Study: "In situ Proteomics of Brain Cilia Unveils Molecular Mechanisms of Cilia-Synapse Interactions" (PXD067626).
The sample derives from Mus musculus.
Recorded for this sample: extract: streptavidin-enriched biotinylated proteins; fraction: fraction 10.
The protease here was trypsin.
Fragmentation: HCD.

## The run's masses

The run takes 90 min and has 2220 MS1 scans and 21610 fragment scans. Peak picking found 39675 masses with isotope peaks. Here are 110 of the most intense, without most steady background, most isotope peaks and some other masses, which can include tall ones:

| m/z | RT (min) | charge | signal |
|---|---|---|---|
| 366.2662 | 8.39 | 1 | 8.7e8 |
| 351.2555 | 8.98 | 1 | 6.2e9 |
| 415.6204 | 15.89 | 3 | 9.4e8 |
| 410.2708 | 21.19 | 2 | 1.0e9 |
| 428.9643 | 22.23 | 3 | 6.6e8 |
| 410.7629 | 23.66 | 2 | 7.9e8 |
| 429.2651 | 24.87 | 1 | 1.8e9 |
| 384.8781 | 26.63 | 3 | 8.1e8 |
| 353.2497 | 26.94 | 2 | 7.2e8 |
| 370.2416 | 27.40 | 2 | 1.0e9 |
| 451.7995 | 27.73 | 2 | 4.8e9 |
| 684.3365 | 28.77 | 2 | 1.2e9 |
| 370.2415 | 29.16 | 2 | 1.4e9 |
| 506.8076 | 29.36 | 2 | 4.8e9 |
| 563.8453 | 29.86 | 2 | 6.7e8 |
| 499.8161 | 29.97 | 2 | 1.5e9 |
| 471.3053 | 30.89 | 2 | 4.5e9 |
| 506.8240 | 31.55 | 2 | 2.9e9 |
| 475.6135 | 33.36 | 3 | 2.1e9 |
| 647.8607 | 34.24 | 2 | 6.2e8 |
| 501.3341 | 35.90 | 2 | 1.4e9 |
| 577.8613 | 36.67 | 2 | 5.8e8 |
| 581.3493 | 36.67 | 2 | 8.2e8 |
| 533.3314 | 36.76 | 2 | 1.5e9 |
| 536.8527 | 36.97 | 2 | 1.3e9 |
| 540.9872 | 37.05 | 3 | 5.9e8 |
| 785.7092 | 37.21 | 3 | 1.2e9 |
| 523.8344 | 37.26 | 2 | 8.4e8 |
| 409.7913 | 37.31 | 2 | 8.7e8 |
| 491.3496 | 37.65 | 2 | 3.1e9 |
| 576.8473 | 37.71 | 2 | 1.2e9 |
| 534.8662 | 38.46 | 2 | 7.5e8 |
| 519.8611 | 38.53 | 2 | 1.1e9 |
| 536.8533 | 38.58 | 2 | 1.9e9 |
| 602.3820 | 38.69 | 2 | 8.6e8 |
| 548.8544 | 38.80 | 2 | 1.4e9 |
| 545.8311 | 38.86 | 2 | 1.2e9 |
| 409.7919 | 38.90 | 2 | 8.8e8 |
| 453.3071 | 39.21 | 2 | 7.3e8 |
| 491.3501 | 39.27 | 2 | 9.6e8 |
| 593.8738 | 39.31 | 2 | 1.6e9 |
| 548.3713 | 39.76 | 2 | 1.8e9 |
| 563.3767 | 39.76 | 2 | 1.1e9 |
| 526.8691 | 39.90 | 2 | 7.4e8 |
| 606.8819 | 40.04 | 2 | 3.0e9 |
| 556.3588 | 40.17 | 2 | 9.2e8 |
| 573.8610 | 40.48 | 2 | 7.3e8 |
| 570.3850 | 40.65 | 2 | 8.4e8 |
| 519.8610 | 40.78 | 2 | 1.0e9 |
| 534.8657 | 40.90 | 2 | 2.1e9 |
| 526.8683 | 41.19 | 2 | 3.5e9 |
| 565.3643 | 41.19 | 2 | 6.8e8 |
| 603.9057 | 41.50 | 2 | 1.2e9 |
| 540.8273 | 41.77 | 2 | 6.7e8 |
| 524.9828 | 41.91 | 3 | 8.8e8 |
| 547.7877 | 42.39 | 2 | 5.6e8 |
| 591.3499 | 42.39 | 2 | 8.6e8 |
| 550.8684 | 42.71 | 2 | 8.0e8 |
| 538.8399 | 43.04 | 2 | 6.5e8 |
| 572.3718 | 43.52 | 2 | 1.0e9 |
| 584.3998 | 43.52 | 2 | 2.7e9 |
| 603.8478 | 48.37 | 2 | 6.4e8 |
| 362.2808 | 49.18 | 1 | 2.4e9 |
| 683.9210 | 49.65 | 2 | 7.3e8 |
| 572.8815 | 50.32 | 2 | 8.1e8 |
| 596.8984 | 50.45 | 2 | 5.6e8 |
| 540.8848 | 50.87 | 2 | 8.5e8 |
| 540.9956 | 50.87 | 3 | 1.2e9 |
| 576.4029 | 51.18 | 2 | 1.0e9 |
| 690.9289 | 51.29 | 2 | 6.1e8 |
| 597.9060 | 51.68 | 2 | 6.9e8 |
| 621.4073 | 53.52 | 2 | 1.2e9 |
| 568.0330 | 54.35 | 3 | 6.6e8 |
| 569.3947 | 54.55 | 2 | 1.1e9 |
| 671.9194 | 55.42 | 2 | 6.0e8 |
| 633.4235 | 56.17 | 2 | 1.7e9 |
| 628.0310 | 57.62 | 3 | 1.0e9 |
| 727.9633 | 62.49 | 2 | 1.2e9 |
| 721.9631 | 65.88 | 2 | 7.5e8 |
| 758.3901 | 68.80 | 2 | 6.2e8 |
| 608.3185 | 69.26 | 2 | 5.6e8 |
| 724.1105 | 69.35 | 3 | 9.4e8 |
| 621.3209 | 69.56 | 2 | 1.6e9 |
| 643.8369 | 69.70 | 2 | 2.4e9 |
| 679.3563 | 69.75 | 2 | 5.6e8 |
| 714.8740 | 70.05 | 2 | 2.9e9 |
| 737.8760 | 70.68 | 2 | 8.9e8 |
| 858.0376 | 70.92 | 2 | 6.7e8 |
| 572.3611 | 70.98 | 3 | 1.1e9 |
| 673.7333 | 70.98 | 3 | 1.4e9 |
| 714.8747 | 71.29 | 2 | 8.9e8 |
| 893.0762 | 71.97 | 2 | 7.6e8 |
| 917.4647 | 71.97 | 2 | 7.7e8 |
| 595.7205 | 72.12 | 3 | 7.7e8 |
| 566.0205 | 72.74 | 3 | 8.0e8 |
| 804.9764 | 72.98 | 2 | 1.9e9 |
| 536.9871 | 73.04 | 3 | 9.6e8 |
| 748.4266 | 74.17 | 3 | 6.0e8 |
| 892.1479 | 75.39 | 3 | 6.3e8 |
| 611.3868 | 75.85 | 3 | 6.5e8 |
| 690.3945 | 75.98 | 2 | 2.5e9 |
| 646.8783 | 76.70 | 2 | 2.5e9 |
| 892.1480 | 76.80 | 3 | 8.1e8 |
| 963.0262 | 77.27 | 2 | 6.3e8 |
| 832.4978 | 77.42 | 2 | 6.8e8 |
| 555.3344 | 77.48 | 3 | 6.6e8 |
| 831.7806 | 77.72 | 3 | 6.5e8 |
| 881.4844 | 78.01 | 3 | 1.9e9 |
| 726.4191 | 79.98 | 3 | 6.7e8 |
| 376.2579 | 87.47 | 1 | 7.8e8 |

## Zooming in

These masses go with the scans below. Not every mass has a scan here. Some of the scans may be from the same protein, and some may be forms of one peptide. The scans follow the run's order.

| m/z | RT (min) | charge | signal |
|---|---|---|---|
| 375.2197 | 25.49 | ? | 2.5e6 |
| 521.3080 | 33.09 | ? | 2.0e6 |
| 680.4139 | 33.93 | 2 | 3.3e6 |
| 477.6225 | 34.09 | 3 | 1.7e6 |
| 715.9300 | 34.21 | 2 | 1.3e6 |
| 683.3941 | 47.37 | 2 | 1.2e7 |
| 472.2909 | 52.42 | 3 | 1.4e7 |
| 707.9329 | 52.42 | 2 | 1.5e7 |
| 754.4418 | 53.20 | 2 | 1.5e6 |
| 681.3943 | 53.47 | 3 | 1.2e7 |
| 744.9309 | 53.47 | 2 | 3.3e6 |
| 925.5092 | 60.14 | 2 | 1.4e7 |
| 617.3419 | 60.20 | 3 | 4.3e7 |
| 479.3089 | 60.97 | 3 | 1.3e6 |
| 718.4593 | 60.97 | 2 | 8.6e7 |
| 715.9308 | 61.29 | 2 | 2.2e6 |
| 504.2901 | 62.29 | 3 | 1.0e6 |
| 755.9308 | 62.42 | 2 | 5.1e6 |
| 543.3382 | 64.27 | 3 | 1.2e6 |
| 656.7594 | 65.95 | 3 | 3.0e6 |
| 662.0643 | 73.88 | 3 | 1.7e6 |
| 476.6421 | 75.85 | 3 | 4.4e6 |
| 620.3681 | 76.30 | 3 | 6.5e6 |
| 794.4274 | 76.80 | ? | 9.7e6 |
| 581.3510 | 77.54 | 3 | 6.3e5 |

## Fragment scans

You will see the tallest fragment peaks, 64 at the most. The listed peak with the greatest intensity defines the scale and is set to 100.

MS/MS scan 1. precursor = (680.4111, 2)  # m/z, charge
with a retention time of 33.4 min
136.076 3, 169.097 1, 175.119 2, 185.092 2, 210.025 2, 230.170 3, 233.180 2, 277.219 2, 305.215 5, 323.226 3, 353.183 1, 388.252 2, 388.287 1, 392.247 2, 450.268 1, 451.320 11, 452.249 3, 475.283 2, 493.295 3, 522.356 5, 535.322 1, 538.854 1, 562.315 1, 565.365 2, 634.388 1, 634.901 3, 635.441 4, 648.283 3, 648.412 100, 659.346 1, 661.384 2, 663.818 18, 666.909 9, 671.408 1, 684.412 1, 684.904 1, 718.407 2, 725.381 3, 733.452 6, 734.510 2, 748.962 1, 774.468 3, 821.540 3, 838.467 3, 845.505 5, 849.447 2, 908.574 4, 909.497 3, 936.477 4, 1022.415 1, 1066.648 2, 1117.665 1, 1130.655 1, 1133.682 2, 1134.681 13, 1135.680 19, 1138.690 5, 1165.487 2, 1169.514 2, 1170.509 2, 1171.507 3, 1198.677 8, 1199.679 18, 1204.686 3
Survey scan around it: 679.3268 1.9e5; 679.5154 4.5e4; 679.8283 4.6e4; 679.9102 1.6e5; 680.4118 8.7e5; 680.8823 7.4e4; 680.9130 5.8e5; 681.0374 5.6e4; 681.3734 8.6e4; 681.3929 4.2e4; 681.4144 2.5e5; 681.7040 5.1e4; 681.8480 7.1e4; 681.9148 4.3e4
Fragment ions:
451.320: y1 +K(+304.21)
522.356: y2 +A
635.441: y3 +L
734.510: y4 +V
821.540: y5 +S
908.574: y6 +S
452.249: b1 +(+304.21)-M(+15.99)
725.381: b4 +SSV
838.467: b5 +L
909.497: b6 +A
475.283: b2-CH4SO
562.315: b3-CH4SO
661.384: b4-CH4SO
774.468: b5-CH4SO
845.505: b6-CH4SO
648.412: prec-CH4SO++
671.408: prec-H2O++
305.215: whole tag
Suggested sequence: (+304.21)-M(+15.99)SSVLAK(+304.21)
Confidence in the match: probable, 90%

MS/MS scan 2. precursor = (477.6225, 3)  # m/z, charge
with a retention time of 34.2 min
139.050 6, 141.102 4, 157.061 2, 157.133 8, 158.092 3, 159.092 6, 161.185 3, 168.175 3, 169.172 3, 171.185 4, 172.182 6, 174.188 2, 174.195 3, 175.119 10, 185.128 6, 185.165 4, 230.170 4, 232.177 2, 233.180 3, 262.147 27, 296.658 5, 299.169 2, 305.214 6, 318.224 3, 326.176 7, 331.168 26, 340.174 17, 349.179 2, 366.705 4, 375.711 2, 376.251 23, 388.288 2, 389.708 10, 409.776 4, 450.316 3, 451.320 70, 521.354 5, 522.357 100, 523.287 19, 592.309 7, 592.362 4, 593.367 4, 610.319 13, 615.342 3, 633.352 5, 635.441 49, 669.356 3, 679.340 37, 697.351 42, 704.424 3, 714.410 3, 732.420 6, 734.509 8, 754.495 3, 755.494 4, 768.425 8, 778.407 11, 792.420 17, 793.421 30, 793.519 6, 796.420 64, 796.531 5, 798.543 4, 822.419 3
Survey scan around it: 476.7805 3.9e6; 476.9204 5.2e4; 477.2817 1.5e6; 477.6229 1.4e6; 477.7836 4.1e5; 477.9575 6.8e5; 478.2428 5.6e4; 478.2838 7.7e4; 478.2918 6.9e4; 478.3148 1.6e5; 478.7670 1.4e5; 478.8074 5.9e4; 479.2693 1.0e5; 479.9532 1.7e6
Relative to scan 1, the neutral mass is about 71.04 Da heavier. Recurring here: that scan's y1, y2, y3 and y4. Moved by the same mass: that scan's b1 to 523.287 (b2 here), b4 to 796.420 (b5 here).
Fragment ions:
451.320: y1 +K(+304.21)
522.357: y2 +A
635.441: y3 +L
318.224: y3++
734.509: y4 +V
376.251: b1 +(+304.21)-A
523.287: b2 +M(+15.99)
610.319: b3 +S
697.351: b4 +S
796.420: b5 +V
592.309: b3-H2O
633.352: b4-CH4SO
679.340: b4-H2O
732.420: b5-CH4SO
778.407: b5-H2O
669.356: a4
768.425: a5
157.133: int LA-CO
185.128: int LA
305.214: whole tag
Suggested sequence: (+304.21)-AM(+15.99)SSVLAK(+304.21)
Confidence in the match: secure, 99%

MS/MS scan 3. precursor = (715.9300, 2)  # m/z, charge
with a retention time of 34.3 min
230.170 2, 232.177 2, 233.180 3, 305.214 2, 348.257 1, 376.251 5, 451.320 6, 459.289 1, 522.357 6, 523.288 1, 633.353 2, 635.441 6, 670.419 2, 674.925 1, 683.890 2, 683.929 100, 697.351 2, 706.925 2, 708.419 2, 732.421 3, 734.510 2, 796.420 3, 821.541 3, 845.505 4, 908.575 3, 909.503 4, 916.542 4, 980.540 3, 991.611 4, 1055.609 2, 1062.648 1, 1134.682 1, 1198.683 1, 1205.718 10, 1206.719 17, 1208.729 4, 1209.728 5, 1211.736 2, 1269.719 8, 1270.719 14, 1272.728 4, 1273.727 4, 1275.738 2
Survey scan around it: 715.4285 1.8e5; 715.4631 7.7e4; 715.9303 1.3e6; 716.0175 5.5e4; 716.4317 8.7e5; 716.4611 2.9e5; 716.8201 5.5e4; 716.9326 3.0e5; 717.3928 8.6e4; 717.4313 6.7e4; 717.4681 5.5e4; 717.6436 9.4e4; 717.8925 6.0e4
The same neutral mass as scan 2, in a different charge state and at about the same time. Shared peaks include scan 2's b1, b2, b4, b5, y1, y2, y3 and y4.
Fragment ions:
451.320: y1 +K(+304.21)
522.357: y2 +A
635.441: y3 +L
734.510: y4 +V
821.541: y5 +S
908.575: y6 +S
1055.609: y7 +M(+15.99)
376.251: b1 +(+304.21)-A
523.288: b2 +M(+15.99)
697.351: b4 +SS
796.420: b5 +V
909.503: b6 +L
980.540: b7 +A
991.611: y7-CH4SO
459.289: b2-CH4SO
633.353: b4-CH4SO
732.421: b5-CH4SO
845.505: b6-CH4SO
916.542: b7-CH4SO
348.257: a1
683.929: prec-CH4SO++
706.925: prec-H2O++
305.214: whole tag
Suggested sequence: (+304.21)-AM(+15.99)SSVLAK(+304.21)
Confidence in the match: secure, 99%

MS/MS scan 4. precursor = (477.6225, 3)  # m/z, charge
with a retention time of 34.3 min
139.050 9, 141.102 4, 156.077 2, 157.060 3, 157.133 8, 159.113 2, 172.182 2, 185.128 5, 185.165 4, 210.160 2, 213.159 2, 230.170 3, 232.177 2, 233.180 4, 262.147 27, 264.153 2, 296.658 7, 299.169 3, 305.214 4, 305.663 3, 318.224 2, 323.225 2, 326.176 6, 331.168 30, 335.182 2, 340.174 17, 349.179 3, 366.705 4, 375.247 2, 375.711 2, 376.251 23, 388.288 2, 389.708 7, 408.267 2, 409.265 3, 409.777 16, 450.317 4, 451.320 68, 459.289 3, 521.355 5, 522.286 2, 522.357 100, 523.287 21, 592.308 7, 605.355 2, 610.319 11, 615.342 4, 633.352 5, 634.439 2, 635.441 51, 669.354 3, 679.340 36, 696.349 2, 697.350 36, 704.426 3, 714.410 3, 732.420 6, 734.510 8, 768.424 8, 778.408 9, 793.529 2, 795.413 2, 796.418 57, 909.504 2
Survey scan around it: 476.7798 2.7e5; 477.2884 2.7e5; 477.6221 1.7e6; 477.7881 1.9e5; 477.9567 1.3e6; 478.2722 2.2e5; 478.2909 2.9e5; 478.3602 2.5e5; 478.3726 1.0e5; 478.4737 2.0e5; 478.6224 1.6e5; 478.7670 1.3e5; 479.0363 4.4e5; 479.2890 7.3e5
Same precursor as scan 2 and at about the same time. The peaks in common include that scan's b3, b4, b5, y1, y2, y3, y3++ and y4.
Fragment ions:
451.320: y1 +K(+304.21)
522.357: y2 +A
635.441: y3 +L
318.224: y3++
734.510: y4 +V
376.251: b1 +(+304.21)-A
523.287: b2 +M(+15.99)
610.319: b3 +S
697.350: b4 +S
796.418: b5 +V
909.504: b6 +L
459.289: b2-CH4SO
592.308: b3-H2O
633.352: b4-CH4SO
679.340: b4-H2O
732.420: b5-CH4SO
778.408: b5-H2O
669.354: a4
768.424: a5
157.133: int LA-CO
185.128: int LA
185.165: int VL-CO
213.159: int VL
305.214: whole tag
Suggested sequence: (+304.21)-AM(+15.99)SSVLAK(+304.21)
Confidence in the match: secure, 99%

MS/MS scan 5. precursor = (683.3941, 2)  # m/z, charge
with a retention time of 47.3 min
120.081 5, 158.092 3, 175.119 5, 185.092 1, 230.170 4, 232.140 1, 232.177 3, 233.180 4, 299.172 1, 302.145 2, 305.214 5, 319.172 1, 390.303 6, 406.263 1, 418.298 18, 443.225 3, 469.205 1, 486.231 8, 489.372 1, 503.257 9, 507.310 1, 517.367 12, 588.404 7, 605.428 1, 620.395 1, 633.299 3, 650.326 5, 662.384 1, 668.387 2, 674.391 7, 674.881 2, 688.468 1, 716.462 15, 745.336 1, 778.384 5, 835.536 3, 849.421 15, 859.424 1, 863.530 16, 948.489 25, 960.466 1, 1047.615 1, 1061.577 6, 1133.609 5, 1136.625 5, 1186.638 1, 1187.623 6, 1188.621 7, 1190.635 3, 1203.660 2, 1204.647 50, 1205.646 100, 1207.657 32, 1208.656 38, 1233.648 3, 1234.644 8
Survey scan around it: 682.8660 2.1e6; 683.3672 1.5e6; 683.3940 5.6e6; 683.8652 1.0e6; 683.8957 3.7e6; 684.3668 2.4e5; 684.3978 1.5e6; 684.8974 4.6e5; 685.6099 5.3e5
Fragment ions:
175.119: y1 +R
232.140: y2 +G
319.172: y3 +S
503.257: y5 +PS
650.326: y6 +F
778.384: y7 +Q
849.421: y8 +A
948.489: y9 +V
418.298: b1 +(+304.21)-L
517.367: b2 +V
588.404: b3 +A
716.462: b4 +Q
863.530: b5 +F
1047.615: b7 +PS
158.092: y1-NH3
302.145: y3-NH3
486.231: y5-NH3
633.299: y6-NH3
390.303: a1
489.372: a2
688.468: a4
835.536: a5
674.391: prec-H2O++
674.881: prec-NH3++
299.172: int VAQ
120.081: imm F
305.214: whole tag
Suggested sequence: (+304.21)-LVAQFPSSGR
Confidence in the match: secure, 99%

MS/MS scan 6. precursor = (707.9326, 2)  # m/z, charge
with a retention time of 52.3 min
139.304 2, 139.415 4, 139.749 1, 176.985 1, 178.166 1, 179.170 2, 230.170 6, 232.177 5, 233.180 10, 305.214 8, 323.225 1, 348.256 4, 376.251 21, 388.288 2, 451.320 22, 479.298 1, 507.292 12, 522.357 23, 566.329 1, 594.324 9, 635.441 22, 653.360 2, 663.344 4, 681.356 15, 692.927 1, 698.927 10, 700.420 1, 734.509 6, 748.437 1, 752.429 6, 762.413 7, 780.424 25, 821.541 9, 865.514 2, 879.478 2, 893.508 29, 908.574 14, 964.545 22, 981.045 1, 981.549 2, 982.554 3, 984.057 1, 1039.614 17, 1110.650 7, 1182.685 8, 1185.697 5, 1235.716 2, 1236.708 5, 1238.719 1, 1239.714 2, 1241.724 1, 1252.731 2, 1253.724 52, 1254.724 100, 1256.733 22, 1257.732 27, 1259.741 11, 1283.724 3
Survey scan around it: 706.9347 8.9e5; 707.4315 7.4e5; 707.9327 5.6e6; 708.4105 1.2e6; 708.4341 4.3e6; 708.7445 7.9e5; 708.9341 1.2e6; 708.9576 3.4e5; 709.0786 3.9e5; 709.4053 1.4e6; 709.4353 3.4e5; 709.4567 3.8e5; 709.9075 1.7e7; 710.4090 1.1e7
Relative to scan 3, this peptide measures about 15.99 Da lighter. The peaks in common include scan 3's b1, y1, y2, y3, y4, y5 and y6. Moved by the same mass: scan 3's b2 to 507.292, b4 to 681.356, b5 to 780.424, b6 to 893.508, b7 to 964.545.
Fragment ions:
451.320: y1 +K(+304.21)
522.357: y2 +A
635.441: y3 +L
734.509: y4 +V
821.541: y5 +S
908.574: y6 +S
1039.614: y7 +M
376.251: b1 +(+304.21)-A
507.292: b2 +M
594.324: b3 +S
681.356: b4 +S
780.424: b5 +V
893.508: b6 +L
964.545: b7 +A
663.344: b4-H2O
762.413: b5-H2O
348.256: a1
479.298: a2
566.329: a3
653.360: a4
752.429: a5
865.514: a6
698.927: prec-H2O++
305.214: whole tag
Suggested sequence: (+304.21)-AMSSVLAK(+304.21)
Confidence in the match: secure, 99%

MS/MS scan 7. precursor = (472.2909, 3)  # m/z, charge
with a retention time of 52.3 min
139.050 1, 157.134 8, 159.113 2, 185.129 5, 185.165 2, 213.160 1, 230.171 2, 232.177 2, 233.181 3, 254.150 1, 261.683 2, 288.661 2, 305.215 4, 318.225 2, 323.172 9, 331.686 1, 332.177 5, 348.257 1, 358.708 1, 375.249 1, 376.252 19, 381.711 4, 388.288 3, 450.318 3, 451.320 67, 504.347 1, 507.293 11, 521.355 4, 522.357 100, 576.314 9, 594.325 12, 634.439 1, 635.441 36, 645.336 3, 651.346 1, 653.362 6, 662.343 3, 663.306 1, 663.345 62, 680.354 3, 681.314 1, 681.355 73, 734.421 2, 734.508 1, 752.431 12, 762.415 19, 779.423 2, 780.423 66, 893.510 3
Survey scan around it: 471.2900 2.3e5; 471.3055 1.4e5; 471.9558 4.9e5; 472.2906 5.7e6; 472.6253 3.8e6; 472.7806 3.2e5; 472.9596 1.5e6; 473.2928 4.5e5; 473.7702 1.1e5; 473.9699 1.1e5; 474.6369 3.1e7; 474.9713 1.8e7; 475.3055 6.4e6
Same neutral mass as scan 6, at another charge and at about the same time. Recurring here: scan 6's b3, b4, b5, b6, y1, y2, y3 and y4.
Fragment ions:
451.320: y1 +K(+304.21)
522.357: y2 +A
261.683: y2++
635.441: y3 +L
318.225: y3++
734.508: y4 +V
376.252: b1 +(+304.21)-A
507.293: b2 +M
594.325: b3 +S
681.355: b4 +S
780.423: b5 +V
893.510: b6 +L
504.347: y2-H2O
576.314: b3-H2O
663.345: b4-H2O
762.415: b5-H2O
348.257: a1
653.362: a4
752.431: a5
157.134: int LA-CO
185.129: int LA
185.165: int VL-CO
213.160: int VL
305.215: whole tag
Suggested sequence: (+304.21)-AMSSVLAK(+304.21)
Confidence in the match: secure, 99%

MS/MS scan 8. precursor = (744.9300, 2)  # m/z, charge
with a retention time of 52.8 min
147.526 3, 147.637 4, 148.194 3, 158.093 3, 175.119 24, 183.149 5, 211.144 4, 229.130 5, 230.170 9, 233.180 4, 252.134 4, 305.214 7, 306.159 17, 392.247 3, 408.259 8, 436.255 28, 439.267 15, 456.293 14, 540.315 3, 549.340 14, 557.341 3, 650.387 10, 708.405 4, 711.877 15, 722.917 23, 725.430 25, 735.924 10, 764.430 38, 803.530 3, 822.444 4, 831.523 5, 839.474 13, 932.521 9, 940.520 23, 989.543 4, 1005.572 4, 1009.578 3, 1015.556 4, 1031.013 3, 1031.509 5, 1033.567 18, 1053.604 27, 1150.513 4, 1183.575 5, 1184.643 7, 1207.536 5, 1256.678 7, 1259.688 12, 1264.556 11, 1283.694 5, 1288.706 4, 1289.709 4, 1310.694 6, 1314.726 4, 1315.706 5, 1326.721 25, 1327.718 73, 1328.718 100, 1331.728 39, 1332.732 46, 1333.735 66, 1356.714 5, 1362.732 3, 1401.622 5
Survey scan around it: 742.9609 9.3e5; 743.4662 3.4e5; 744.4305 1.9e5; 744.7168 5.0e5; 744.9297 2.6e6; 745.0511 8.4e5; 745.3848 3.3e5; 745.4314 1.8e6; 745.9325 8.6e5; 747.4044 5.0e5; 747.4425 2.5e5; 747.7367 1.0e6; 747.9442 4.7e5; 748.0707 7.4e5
Fragment ions:
175.119: y1 +R
456.293: y4 +PLA
557.341: y5 +T
725.430: y7 +PA
839.474: y8 +N
940.520: y9 +T
1053.604: y10 +L
436.255: b1 +(+304.21)-M
549.340: b2 +L
650.387: b3 +T
764.430: b4 +N
932.521: b6 +PA
1033.567: b7 +T
158.093: y1-NH3
229.130: y2-NH3
439.267: y4-NH3
540.315: y5-NH3
708.405: y7-NH3
822.444: y8-NH3
1015.556: b7-H2O
408.259: a1
1005.572: a7
735.924: prec-H2O++
305.214: whole tag
Suggested sequence: (+304.21)-MLTNPATPLAR
Confidence in the match: secure, 99%

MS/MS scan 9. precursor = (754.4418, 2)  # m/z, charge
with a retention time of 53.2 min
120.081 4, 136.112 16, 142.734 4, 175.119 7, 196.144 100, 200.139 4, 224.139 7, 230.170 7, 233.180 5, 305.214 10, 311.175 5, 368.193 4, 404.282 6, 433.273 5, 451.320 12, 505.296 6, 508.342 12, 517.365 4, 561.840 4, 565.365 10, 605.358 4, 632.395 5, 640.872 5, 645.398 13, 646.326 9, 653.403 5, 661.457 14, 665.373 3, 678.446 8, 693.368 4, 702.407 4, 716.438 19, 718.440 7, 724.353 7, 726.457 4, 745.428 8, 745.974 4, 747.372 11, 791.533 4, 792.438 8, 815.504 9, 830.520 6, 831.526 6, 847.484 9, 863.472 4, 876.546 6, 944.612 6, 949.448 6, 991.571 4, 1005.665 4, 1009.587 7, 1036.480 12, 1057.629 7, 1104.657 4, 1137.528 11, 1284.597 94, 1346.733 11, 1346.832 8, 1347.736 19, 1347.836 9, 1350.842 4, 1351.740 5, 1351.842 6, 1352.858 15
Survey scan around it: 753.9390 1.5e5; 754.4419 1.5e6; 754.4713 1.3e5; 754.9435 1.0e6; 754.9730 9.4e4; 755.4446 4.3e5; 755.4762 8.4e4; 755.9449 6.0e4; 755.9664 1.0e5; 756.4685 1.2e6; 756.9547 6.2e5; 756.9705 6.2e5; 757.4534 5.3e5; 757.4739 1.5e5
Fragment ions: none made
Suggested sequence: no reliable match

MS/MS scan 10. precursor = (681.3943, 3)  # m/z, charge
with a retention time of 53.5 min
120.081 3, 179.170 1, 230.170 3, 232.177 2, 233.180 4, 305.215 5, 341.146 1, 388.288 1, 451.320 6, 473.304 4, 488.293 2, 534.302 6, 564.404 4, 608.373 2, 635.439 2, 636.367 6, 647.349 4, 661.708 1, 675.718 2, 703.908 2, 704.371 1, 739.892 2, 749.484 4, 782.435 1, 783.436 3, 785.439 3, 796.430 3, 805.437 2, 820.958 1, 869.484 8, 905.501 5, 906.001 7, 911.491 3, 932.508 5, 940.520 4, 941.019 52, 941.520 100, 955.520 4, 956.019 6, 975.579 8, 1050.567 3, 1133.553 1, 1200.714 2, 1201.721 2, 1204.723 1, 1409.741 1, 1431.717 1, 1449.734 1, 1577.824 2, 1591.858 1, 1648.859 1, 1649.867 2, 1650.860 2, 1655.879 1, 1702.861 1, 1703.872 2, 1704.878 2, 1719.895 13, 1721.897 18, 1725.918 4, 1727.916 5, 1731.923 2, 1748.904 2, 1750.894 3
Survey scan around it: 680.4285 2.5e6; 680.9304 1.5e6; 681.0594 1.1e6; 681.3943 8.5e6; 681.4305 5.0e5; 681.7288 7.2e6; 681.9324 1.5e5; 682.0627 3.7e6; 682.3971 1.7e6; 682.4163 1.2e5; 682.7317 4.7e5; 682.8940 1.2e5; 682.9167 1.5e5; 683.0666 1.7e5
Fragment ions:
451.320: y1 +K(+304.21)
564.404: y2 +L
635.439: y3 +A
749.484: y4 +N
975.579: y6 +PE
488.293: y6++
703.908: y9++ +FQR
785.439: y10++ +Y
820.958: y11++ +A
473.304: b2 +(+304.21)-PA
636.367: b3 +Y
783.436: b4 +F
911.491: b5 +Q
534.302: b6++ +R
647.349: b8++ +PE
704.371: b9++ +N
739.892: b10++ +A
1591.858: b11 +L
796.430: b11++
1050.567: b6-NH3
608.373: a3
675.718: prec-NH3+++
341.146: int PEN
120.081: imm F
305.215: whole tag
Suggested sequence: (+304.21)-PAYFQRPENALK(+304.21)
Confidence in the match: secure, 99%

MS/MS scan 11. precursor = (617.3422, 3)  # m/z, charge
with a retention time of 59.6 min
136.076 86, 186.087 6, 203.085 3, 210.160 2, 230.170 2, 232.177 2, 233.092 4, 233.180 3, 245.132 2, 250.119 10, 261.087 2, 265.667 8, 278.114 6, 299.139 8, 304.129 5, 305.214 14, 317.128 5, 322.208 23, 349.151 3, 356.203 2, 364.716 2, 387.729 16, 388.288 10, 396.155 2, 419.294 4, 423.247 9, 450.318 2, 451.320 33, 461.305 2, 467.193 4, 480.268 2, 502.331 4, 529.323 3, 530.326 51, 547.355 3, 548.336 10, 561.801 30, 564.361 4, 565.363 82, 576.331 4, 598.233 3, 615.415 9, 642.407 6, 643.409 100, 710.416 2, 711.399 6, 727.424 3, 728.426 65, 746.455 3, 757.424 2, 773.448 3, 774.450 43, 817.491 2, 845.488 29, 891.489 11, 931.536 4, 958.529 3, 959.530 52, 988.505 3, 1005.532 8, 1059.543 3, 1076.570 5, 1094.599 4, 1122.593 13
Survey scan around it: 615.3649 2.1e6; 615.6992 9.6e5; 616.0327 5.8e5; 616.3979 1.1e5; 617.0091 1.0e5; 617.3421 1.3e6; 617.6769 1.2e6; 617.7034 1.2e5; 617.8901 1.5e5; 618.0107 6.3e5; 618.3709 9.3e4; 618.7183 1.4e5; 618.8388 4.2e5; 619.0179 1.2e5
Fragment ions:
451.320: y1 +K(+304.21)
565.363: y2 +N
728.426: y3 +Y
364.716: y3++
891.489: y4 +Y
1005.532: y5 +N
1076.570: y6 +A
530.326: b2 +(+304.21)-PQ
643.409: b3 +L
774.450: b4 +M
845.488: b5 +A
959.530: b6 +N
1122.593: b7 +Y
547.355: y2-H2O
548.336: y2-NH3
710.416: y3-H2O
711.399: y3-NH3
356.203: y3-NH3++
988.505: y5-NH3
1059.543: y6-NH3
757.424: b4-NH3
502.331: a2
615.415: a3
746.455: a4
817.491: a5
931.536: a6
1094.599: a7
186.087: int AN
203.085: int MA
245.132: int LM
250.119: int NY-CO
278.114: int NY
317.128: int MAN
349.151: int ANY
136.076: imm Y
305.214: whole tag
Suggested sequence: (+304.21)-PQLMANYYNK(+304.21)
Confidence in the match: secure, 99%

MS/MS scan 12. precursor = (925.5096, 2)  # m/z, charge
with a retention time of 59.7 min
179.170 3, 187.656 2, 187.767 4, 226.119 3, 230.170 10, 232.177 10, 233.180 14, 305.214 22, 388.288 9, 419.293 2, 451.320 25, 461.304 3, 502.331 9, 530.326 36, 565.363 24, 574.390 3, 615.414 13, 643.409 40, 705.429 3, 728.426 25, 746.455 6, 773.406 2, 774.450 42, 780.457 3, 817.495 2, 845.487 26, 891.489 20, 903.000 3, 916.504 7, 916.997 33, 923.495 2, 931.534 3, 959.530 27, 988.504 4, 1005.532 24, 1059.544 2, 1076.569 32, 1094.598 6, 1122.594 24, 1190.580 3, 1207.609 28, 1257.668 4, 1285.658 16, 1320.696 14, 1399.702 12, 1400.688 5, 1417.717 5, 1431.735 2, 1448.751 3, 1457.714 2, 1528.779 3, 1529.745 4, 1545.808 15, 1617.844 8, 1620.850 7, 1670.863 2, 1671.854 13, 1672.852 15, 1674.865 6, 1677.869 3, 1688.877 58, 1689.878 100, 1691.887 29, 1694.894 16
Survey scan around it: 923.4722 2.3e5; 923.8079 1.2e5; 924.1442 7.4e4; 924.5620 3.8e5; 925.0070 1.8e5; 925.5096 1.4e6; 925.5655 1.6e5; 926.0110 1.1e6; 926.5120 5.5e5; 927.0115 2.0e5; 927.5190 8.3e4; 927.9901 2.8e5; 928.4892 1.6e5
Same neutral mass as scan 11, in a different charge state and at about the same time. Shared peaks include that scan's b6, b7, y1, y2, y3, y4, y5 and y6.
Fragment ions:
451.320: y1 +K(+304.21)
565.363: y2 +N
728.426: y3 +Y
891.489: y4 +Y
1005.532: y5 +N
1076.569: y6 +A
1207.609: y7 +M
1320.696: y8 +L
1448.751: y9 +Q
530.326: b2 +(+304.21)-PQ
643.409: b3 +L
774.450: b4 +M
845.487: b5 +A
959.530: b6 +N
1122.594: b7 +Y
1285.658: b8 +Y
1399.702: b9 +N
988.504: y5-NH3
1059.544: y6-NH3
1190.580: y7-NH3
1431.735: y9-NH3
502.331: a2
615.414: a3
746.455: a4
817.495: a5
931.534: a6
1094.598: a7
1257.668: a8
916.504: prec-H2O++
916.997: prec-NH3++
305.214: whole tag
Suggested sequence: (+304.21)-PQLMANYYNK(+304.21)
Confidence in the match: secure, 99%

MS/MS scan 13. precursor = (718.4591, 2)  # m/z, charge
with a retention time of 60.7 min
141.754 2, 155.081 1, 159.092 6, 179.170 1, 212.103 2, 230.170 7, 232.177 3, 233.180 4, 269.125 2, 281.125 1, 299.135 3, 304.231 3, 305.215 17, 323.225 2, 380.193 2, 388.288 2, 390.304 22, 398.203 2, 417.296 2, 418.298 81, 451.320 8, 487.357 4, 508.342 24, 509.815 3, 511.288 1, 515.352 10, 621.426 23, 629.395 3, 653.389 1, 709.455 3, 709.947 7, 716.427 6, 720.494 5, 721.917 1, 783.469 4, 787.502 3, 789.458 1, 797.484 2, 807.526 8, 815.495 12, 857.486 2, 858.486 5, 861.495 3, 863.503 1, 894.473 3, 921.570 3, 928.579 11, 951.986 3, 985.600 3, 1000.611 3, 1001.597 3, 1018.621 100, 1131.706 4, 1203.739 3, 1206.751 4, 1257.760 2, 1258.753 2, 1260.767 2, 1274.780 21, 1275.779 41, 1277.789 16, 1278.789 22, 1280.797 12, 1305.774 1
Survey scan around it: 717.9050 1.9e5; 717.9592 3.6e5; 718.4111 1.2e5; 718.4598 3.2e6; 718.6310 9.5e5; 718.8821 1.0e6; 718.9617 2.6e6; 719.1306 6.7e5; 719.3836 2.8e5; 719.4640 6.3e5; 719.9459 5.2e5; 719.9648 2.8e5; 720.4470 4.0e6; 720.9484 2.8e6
Fragment ions:
451.320: y1 +K(+304.21)
508.342: y2 +G
621.426: y3 +L
720.494: y4 +V
807.526: y5 +S
921.570: y6 +N
1018.621: y7 +P
509.815: y7++
418.298: b1 +(+304.21)-L
515.352: b2 +P
629.395: b3 +N
716.427: b4 +S
815.495: b5 +V
928.579: b6 +L
985.600: b7 +G
1000.611: y7-H2O
1001.597: y7-NH3
797.484: b5-H2O
390.304: a1
487.357: a2
787.502: a5
709.455: prec-H2O++
709.947: prec-NH3++
212.103: int PN
281.125: int PNS-H2O
299.135: int PNS
398.203: int PNSV
511.288: int PNSVL
305.215: whole tag
Suggested sequence: (+304.21)-LPNSVLGK(+304.21)
Confidence in the match: secure, 99%

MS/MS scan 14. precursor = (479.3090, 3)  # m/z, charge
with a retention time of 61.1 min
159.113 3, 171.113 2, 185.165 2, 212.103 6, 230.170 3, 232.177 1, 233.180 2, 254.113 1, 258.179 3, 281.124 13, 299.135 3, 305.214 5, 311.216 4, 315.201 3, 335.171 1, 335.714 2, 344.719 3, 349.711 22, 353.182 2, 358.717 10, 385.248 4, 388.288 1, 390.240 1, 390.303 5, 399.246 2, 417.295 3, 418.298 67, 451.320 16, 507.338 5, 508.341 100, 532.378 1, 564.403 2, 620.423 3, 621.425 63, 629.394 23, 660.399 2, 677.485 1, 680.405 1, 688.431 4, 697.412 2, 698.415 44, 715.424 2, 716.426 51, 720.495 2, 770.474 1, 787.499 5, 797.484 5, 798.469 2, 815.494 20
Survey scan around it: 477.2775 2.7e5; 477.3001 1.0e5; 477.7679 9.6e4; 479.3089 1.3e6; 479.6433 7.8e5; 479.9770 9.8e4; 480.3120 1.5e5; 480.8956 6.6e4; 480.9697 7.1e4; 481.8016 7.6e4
Same neutral mass as scan 13, in a different charge state and at about the same time. The peaks in common include that scan's b1, b3, b4, b5, y1, y2, y3 and y4.
Fragment ions:
451.320: y1 +K(+304.21)
508.341: y2 +G
621.425: y3 +L
311.216: y3++
720.495: y4 +V
418.298: b1 +(+304.21)-L
629.394: b3 +PN
716.426: b4 +S
815.494: b5 +V
698.415: b4-H2O
797.484: b5-H2O
798.469: b5-NH3
390.303: a1
688.431: a4
787.499: a5
171.113: int LG
212.103: int PN
281.124: int PNS-H2O
299.135: int PNS
305.214: whole tag
Suggested sequence: (+304.21)-LPNSVLGK(+304.21)
Confidence in the match: secure, 99%

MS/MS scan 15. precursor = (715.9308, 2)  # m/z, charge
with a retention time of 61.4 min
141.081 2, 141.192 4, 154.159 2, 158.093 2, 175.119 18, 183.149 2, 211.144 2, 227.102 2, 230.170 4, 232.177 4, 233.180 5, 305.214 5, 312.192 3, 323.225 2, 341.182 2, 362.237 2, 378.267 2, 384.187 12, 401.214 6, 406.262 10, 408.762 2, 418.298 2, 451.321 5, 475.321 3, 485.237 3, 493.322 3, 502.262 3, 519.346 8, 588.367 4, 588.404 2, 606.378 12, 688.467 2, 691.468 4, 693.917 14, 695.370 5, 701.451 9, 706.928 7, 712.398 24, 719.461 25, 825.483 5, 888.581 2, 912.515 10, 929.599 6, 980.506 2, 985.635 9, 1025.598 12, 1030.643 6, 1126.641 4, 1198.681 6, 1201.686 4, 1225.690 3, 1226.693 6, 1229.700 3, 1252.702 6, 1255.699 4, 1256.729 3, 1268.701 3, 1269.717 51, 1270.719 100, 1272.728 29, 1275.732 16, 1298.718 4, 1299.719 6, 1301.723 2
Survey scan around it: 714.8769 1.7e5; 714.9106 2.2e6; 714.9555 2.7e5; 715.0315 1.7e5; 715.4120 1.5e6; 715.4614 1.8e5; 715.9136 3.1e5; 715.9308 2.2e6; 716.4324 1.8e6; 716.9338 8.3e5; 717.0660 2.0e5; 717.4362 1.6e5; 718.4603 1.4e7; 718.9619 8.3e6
Fragment ions:
175.119: y1 +R
401.214: y3 +PE
502.262: y4 +T
712.398: y6 +PI
825.483: y7 +I
912.515: y8 +S
1025.598: y9 +L
406.262: b1 +(+304.21)-T
519.346: b2 +L
606.378: b3 +S
719.461: b4 +I
929.599: b6 +PI
1030.643: b7 +T
158.093: y1-NH3
384.187: y3-NH3
485.237: y4-NH3
695.370: y6-NH3
588.367: b3-H2O
701.451: b4-H2O
378.267: a1
691.468: a4
706.928: prec-H2O++
312.192: int PIT
305.214: whole tag
Suggested sequence: (+304.21)-TLSIPITPER
Confidence in the match: secure, 99%

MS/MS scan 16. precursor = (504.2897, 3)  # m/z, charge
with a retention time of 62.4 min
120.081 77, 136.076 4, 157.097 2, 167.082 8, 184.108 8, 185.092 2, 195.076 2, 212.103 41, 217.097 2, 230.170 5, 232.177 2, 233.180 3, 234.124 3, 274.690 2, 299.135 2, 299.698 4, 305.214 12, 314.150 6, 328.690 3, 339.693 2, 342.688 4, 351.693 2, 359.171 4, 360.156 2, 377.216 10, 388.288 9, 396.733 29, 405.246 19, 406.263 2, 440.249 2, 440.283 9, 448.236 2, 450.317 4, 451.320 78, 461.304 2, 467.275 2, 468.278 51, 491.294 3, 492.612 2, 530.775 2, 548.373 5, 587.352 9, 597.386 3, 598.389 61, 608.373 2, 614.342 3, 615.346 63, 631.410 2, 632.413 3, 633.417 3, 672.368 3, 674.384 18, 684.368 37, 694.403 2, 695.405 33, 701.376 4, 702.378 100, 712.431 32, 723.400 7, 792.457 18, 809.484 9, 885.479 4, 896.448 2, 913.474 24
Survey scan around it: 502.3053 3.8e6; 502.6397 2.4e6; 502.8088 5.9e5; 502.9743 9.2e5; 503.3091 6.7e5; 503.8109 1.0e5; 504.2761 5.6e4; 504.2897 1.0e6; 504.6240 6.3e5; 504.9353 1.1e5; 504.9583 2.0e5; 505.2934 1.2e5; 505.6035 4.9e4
Fragment ions:
451.320: y1 +K(+304.21)
598.389: y2 +F
299.698: y2++
712.431: y3 +N
809.484: y4 +P
405.246: y4++
468.278: b1 +(+304.21)-Y
615.346: b2 +F
702.378: b3 +S
913.474: b5 +PN
695.405: y3-NH3
792.457: y4-NH3
396.733: y4-NH3++
440.249: y5-NH3++
684.368: b3-H2O
896.448: b5-NH3
440.283: a1
587.352: a2
674.384: a3
885.479: a5
157.097: int SP-CO
167.082: int SP-H2O
184.108: int PN-CO
185.092: int SP
212.103: int PN
299.135: int SPN
359.171: int PNF
120.081: imm F
136.076: imm Y
305.214: whole tag
Suggested sequence: (+304.21)-YFSPNFK(+304.21)
Confidence in the match: secure, 99%

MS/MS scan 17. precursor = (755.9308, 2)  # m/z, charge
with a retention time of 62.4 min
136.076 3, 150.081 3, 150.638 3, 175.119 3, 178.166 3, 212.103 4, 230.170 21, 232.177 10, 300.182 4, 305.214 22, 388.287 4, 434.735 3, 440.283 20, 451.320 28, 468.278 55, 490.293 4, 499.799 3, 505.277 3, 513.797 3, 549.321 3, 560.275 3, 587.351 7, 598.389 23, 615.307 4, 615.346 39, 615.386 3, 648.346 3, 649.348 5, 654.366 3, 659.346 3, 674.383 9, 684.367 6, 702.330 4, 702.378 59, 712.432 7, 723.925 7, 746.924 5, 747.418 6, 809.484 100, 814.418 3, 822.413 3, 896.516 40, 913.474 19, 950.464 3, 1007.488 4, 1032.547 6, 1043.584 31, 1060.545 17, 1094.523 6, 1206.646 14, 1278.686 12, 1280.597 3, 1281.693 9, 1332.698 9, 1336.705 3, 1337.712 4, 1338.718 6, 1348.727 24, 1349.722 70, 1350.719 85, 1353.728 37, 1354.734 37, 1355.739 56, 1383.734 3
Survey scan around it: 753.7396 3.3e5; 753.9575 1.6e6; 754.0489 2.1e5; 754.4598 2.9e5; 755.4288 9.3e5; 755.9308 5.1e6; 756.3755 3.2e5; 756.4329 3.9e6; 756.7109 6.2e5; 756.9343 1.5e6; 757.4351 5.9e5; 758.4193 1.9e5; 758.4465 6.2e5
Same neutral mass as scan 16, in a different charge state and at about the same time. Recurring here: scan 16's b1, b2, b3, b5, y1, y2, y3 and y4.
Fragment ions:
451.320: y1 +K(+304.21)
598.389: y2 +F
712.432: y3 +N
809.484: y4 +P
896.516: y5 +S
1043.584: y6 +F
468.278: b1 +(+304.21)-Y
615.346: b2 +F
702.378: b3 +S
913.474: b5 +PN
1060.545: b6 +F
684.367: b3-H2O
440.283: a1
587.351: a2
674.383: a3
1032.547: a6
746.924: prec-H2O++
747.418: prec-NH3++
212.103: int PN
136.076: imm Y
305.214: whole tag
Suggested sequence: (+304.21)-YFSPNFK(+304.21)
Confidence in the match: secure, 99%

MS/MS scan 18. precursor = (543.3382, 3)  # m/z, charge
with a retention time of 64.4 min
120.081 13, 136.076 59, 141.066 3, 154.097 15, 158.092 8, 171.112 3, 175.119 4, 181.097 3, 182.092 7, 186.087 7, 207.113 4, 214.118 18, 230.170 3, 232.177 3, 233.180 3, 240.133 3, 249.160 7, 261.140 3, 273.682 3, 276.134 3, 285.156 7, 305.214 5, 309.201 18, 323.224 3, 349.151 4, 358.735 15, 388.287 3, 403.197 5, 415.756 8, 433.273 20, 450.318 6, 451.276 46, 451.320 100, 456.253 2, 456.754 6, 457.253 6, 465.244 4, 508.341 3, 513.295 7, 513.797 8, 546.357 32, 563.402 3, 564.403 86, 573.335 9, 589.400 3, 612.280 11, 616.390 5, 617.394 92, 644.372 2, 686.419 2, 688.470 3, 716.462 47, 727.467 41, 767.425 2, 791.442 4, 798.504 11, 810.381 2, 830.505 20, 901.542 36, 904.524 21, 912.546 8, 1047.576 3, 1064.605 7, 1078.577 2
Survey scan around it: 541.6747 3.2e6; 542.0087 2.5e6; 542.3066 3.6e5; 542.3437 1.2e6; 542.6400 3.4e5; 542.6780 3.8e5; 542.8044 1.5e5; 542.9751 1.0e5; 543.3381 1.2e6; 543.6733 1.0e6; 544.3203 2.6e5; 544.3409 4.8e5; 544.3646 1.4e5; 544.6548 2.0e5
Fragment ions:
451.320: y1 +K(+304.21)
564.403: y2 +L
727.467: y3 +Y
798.504: y4 +A
912.546: y5 +N
433.273: b1 +(+304.21)-Q
546.357: b2 +L
617.394: b3 +A
716.462: b4 +V
830.505: b5 +N
901.542: b6 +A
1064.605: b7 +Y
1047.576: b7-NH3
589.400: a3
688.470: a4
158.092: int NA-CO
171.112: int AV
186.087: int NA
214.118: int VN
285.156: int AVN
349.151: int NAY
136.076: imm Y
305.214: whole tag
Suggested sequence: (+304.21)-QLAVNAYLK(+304.21)
Confidence in the match: secure, 99%

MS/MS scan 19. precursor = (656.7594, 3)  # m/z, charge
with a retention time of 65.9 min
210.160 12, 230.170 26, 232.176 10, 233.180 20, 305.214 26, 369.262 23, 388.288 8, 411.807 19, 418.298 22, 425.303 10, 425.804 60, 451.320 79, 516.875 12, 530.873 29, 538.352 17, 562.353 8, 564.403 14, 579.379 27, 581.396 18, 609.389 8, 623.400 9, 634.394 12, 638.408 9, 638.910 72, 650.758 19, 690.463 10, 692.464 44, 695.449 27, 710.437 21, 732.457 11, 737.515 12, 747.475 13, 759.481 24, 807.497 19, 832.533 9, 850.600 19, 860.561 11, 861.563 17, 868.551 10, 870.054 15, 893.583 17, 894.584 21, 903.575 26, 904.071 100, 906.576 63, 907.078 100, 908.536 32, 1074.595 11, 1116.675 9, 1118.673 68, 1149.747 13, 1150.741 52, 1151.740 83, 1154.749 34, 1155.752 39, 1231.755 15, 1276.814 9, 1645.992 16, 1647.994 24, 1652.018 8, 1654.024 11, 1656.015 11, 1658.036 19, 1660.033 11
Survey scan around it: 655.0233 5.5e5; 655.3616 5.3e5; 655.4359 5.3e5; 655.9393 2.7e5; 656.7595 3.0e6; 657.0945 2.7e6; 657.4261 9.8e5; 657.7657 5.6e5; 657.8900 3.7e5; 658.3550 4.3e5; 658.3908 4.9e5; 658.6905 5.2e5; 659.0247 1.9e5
Fragment ions:
451.320: y1 +K(+304.21)
579.379: y2 +Q
692.464: y3 +L
807.497: y4 +D
908.536: y5 +T
1118.673: y7 +PL
1231.755: y8 +L
737.515: b1 +(+304.21)-K(+304.21)
369.262: b1++
850.600: b2 +L
425.804: b2++
530.873: b4++ +PL
581.396: b5++ +T
1276.814: b6 +D
638.910: b6++
695.449: b7++ +L
759.481: b8++ +Q
562.353: y2-NH3
650.758: prec-H2O+++
305.214: whole tag
Suggested sequence: (+304.21)-K(+304.21)LPLTDLQK(+304.21)
Confidence in the match: secure, 99%

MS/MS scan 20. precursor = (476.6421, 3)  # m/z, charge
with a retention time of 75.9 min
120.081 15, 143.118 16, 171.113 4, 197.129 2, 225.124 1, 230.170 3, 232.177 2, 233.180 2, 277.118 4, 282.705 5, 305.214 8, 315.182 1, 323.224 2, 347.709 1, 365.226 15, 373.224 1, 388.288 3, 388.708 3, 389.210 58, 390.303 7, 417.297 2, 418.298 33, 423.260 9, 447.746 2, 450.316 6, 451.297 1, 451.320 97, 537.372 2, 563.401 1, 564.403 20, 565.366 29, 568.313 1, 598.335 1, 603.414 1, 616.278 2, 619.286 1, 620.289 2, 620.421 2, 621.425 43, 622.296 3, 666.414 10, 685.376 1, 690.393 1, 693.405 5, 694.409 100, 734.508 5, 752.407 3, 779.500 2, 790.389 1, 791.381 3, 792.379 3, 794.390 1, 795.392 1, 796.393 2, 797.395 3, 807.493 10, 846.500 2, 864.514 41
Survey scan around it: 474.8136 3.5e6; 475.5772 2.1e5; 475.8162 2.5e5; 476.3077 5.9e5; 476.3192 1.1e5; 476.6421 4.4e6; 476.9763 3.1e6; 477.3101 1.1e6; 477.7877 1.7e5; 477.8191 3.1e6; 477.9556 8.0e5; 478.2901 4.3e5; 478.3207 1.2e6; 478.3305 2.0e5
Fragment ions:
451.320: y1 +K(+304.21)
564.403: y2 +L
282.705: y2++
621.425: y3 +G
734.508: y4 +L
418.298: b1 +(+304.21)-I
565.366: b2 +F
694.409: b3 +E
807.493: b4 +L
864.514: b5 +G
603.414: y3-H2O
846.500: b5-H2O
390.303: a1
537.372: a2
666.414: a3
779.500: a4
143.118: int LG-CO
171.113: int LG
277.118: int FE
120.081: imm F
305.214: whole tag
Suggested sequence: (+304.21)-IFELGLK(+304.21)
Confidence in the match: secure, 98%

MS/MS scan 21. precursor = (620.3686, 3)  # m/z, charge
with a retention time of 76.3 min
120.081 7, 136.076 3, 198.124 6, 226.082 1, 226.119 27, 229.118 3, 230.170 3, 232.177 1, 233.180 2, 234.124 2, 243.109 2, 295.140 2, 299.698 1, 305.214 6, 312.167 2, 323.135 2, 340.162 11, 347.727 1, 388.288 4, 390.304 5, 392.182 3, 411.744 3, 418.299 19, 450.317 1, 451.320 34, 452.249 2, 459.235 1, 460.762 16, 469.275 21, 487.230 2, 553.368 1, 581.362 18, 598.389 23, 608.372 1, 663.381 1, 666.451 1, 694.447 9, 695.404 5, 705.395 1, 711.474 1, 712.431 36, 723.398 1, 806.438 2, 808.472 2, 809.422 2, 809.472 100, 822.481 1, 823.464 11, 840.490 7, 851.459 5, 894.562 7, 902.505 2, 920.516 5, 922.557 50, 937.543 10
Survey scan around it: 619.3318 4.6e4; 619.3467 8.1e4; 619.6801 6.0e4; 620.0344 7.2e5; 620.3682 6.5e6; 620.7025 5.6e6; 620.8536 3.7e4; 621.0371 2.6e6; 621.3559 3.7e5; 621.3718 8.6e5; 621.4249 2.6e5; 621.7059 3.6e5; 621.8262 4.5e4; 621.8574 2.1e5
Fragment ions:
451.320: y1 +K(+304.21)
598.389: y2 +F
299.698: y2++
712.431: y3 +N
840.490: y4 +Q
937.543: y5 +P
469.275: y5++
418.299: b1 +(+304.21)-I
581.362: b2 +Y
694.447: b3 +L
809.472: b4 +D
922.557: b5 +L
695.404: y3-NH3
822.481: y4-H2O
823.464: y4-NH3
920.516: y5-NH3
460.762: y5-NH3++
390.304: a1
553.368: a2
666.451: a3
894.562: a5
198.124: int PQ-CO
226.119: int PQ
229.118: int LD
243.109: int QN
340.162: int PQN
392.182: int YLD
487.230: int PQNF
120.081: imm F
136.076: imm Y
305.214: whole tag
Suggested sequence: (+304.21)-IYLDLPQNFK(+304.21)
Confidence in the match: secure, 99%

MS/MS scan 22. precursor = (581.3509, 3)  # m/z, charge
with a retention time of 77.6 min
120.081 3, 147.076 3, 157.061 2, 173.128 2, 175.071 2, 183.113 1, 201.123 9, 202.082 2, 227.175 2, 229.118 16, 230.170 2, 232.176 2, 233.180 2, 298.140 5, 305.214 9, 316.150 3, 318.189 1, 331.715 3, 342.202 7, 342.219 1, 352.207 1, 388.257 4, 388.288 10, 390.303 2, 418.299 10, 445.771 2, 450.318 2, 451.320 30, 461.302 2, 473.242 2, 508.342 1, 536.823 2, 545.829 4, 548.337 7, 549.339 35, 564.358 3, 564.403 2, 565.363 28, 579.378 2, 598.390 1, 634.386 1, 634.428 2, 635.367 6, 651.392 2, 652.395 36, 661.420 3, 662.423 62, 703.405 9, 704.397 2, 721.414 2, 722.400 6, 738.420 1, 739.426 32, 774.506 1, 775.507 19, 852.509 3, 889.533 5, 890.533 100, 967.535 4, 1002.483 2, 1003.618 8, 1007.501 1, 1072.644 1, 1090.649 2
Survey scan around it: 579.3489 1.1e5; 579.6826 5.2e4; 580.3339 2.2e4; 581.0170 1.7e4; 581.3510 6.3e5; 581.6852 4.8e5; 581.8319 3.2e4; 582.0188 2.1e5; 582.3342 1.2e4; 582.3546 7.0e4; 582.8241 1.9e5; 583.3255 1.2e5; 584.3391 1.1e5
Fragment ions:
451.320: y1 +K(+304.21)
565.363: y2 +N
652.395: y3 +S
739.426: y4 +S
852.509: y5 +L
967.535: y6 +D
418.299: b1 +(+304.21)-L
549.339: b2 +M
662.423: b3 +L
775.507: b4 +L
890.533: b5 +D
1003.618: b6 +L
1090.649: b7 +S
548.337: y2-NH3
634.386: y3-H2O
635.367: y3-NH3
318.189: y3-NH3++
721.414: y4-H2O
722.400: y4-NH3
1072.644: b7-H2O
390.303: a1
634.428: a3
147.076: int SS-CO
157.061: int SS-H2O
173.128: int LS-CO
175.071: int SS
183.113: int LS-H2O
201.123: int LS
202.082: int SN
227.175: int LL
229.118: int LD
298.140: int DLS-H2O
316.150: int DLS
342.202: int LLD
473.242: int MLLD
305.214: whole tag
Suggested sequence: (+304.21)-LMLLDLSSNK(+304.21)
Confidence in the match: secure, 99%

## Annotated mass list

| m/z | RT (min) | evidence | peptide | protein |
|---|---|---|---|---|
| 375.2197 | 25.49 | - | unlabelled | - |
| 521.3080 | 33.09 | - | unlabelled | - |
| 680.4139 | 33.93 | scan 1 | (+304.21)-M(+15.99)SSVLAK(+304.21) | Eif3a |
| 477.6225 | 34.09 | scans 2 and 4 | (+304.21)-AM(+15.99)SSVLAK(+304.21) | Eif3a |
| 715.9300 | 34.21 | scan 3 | (+304.21)-AM(+15.99)SSVLAK(+304.21) | Eif3a |
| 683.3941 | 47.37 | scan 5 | (+304.21)-LVAQFPSSGR | Cstf3 |
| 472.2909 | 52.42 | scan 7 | (+304.21)-AMSSVLAK(+304.21) | Eif3a |
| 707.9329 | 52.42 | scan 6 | (+304.21)-AMSSVLAK(+304.21) | Eif3a |
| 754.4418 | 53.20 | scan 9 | unlabelled | - |
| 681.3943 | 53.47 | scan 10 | (+304.21)-PAYFQRPENALK(+304.21) | Eif3a |
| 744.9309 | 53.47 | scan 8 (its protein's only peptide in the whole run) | (+304.21)-MLTNPATPLAR | Pgbd5 (rests on one peptide) |
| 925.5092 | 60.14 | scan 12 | (+304.21)-PQLMANYYNK(+304.21) | Eif3a |
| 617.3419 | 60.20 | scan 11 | (+304.21)-PQLMANYYNK(+304.21) | Eif3a |
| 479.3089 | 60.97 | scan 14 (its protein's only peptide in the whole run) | (+304.21)-LPNSVLGK(+304.21) | Ehd3 (or a close relative) (rests on one peptide) |
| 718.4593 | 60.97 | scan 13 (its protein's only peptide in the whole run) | (+304.21)-LPNSVLGK(+304.21) | Ehd3 (or a close relative) (rests on one peptide) |
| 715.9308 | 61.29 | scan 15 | (+304.21)-TLSIPITPER | Eif3a |
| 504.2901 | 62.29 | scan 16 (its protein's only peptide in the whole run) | (+304.21)-YFSPNFK(+304.21) | Pten (rests on one peptide) |
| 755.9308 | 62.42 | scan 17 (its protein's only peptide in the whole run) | (+304.21)-YFSPNFK(+304.21) | Pten (rests on one peptide) |
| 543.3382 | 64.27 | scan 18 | (+304.21)-QLAVNAYLK(+304.21) | Eif3a |
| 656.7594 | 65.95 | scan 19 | (+304.21)-K(+304.21)LPLTDLQK(+304.21) | Amigo1 |
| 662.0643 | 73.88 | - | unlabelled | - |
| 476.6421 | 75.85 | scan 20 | (+304.21)-IFELGLK(+304.21) | Cstf3 |
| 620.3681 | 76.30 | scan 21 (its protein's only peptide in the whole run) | (+304.21)-IYLDLPQNFK(+304.21) | Rnf14 (rests on one peptide) |
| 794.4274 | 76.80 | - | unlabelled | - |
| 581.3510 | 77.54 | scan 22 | (+304.21)-LMLLDLSSNK(+304.21) | Amigo1 |

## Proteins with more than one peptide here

- Scans 1, 2, 3, 4, 6, 7, 10, 11, 12, 15 and 18: 6 peptides of Eukaryotic translation initiation factor 3 subunit A (Eif3a, P23116). These scans cover residues 2-13, 269-278, 326-335, 525-532 and 551-559 of its 1344 residues.
- Scans 5 and 20: 2 peptides of Cleavage stimulation factor subunit 3 (Cstf3, Q99LI7). These scans cover residues 57-66 and 432-438 of its 717 residues.
- Scans 19 and 22: 2 peptides of Amphoterin-induced protein 1 (Amigo1, Q80ZD8). These scans cover residues 187-196 and 199-207 of its 492 residues.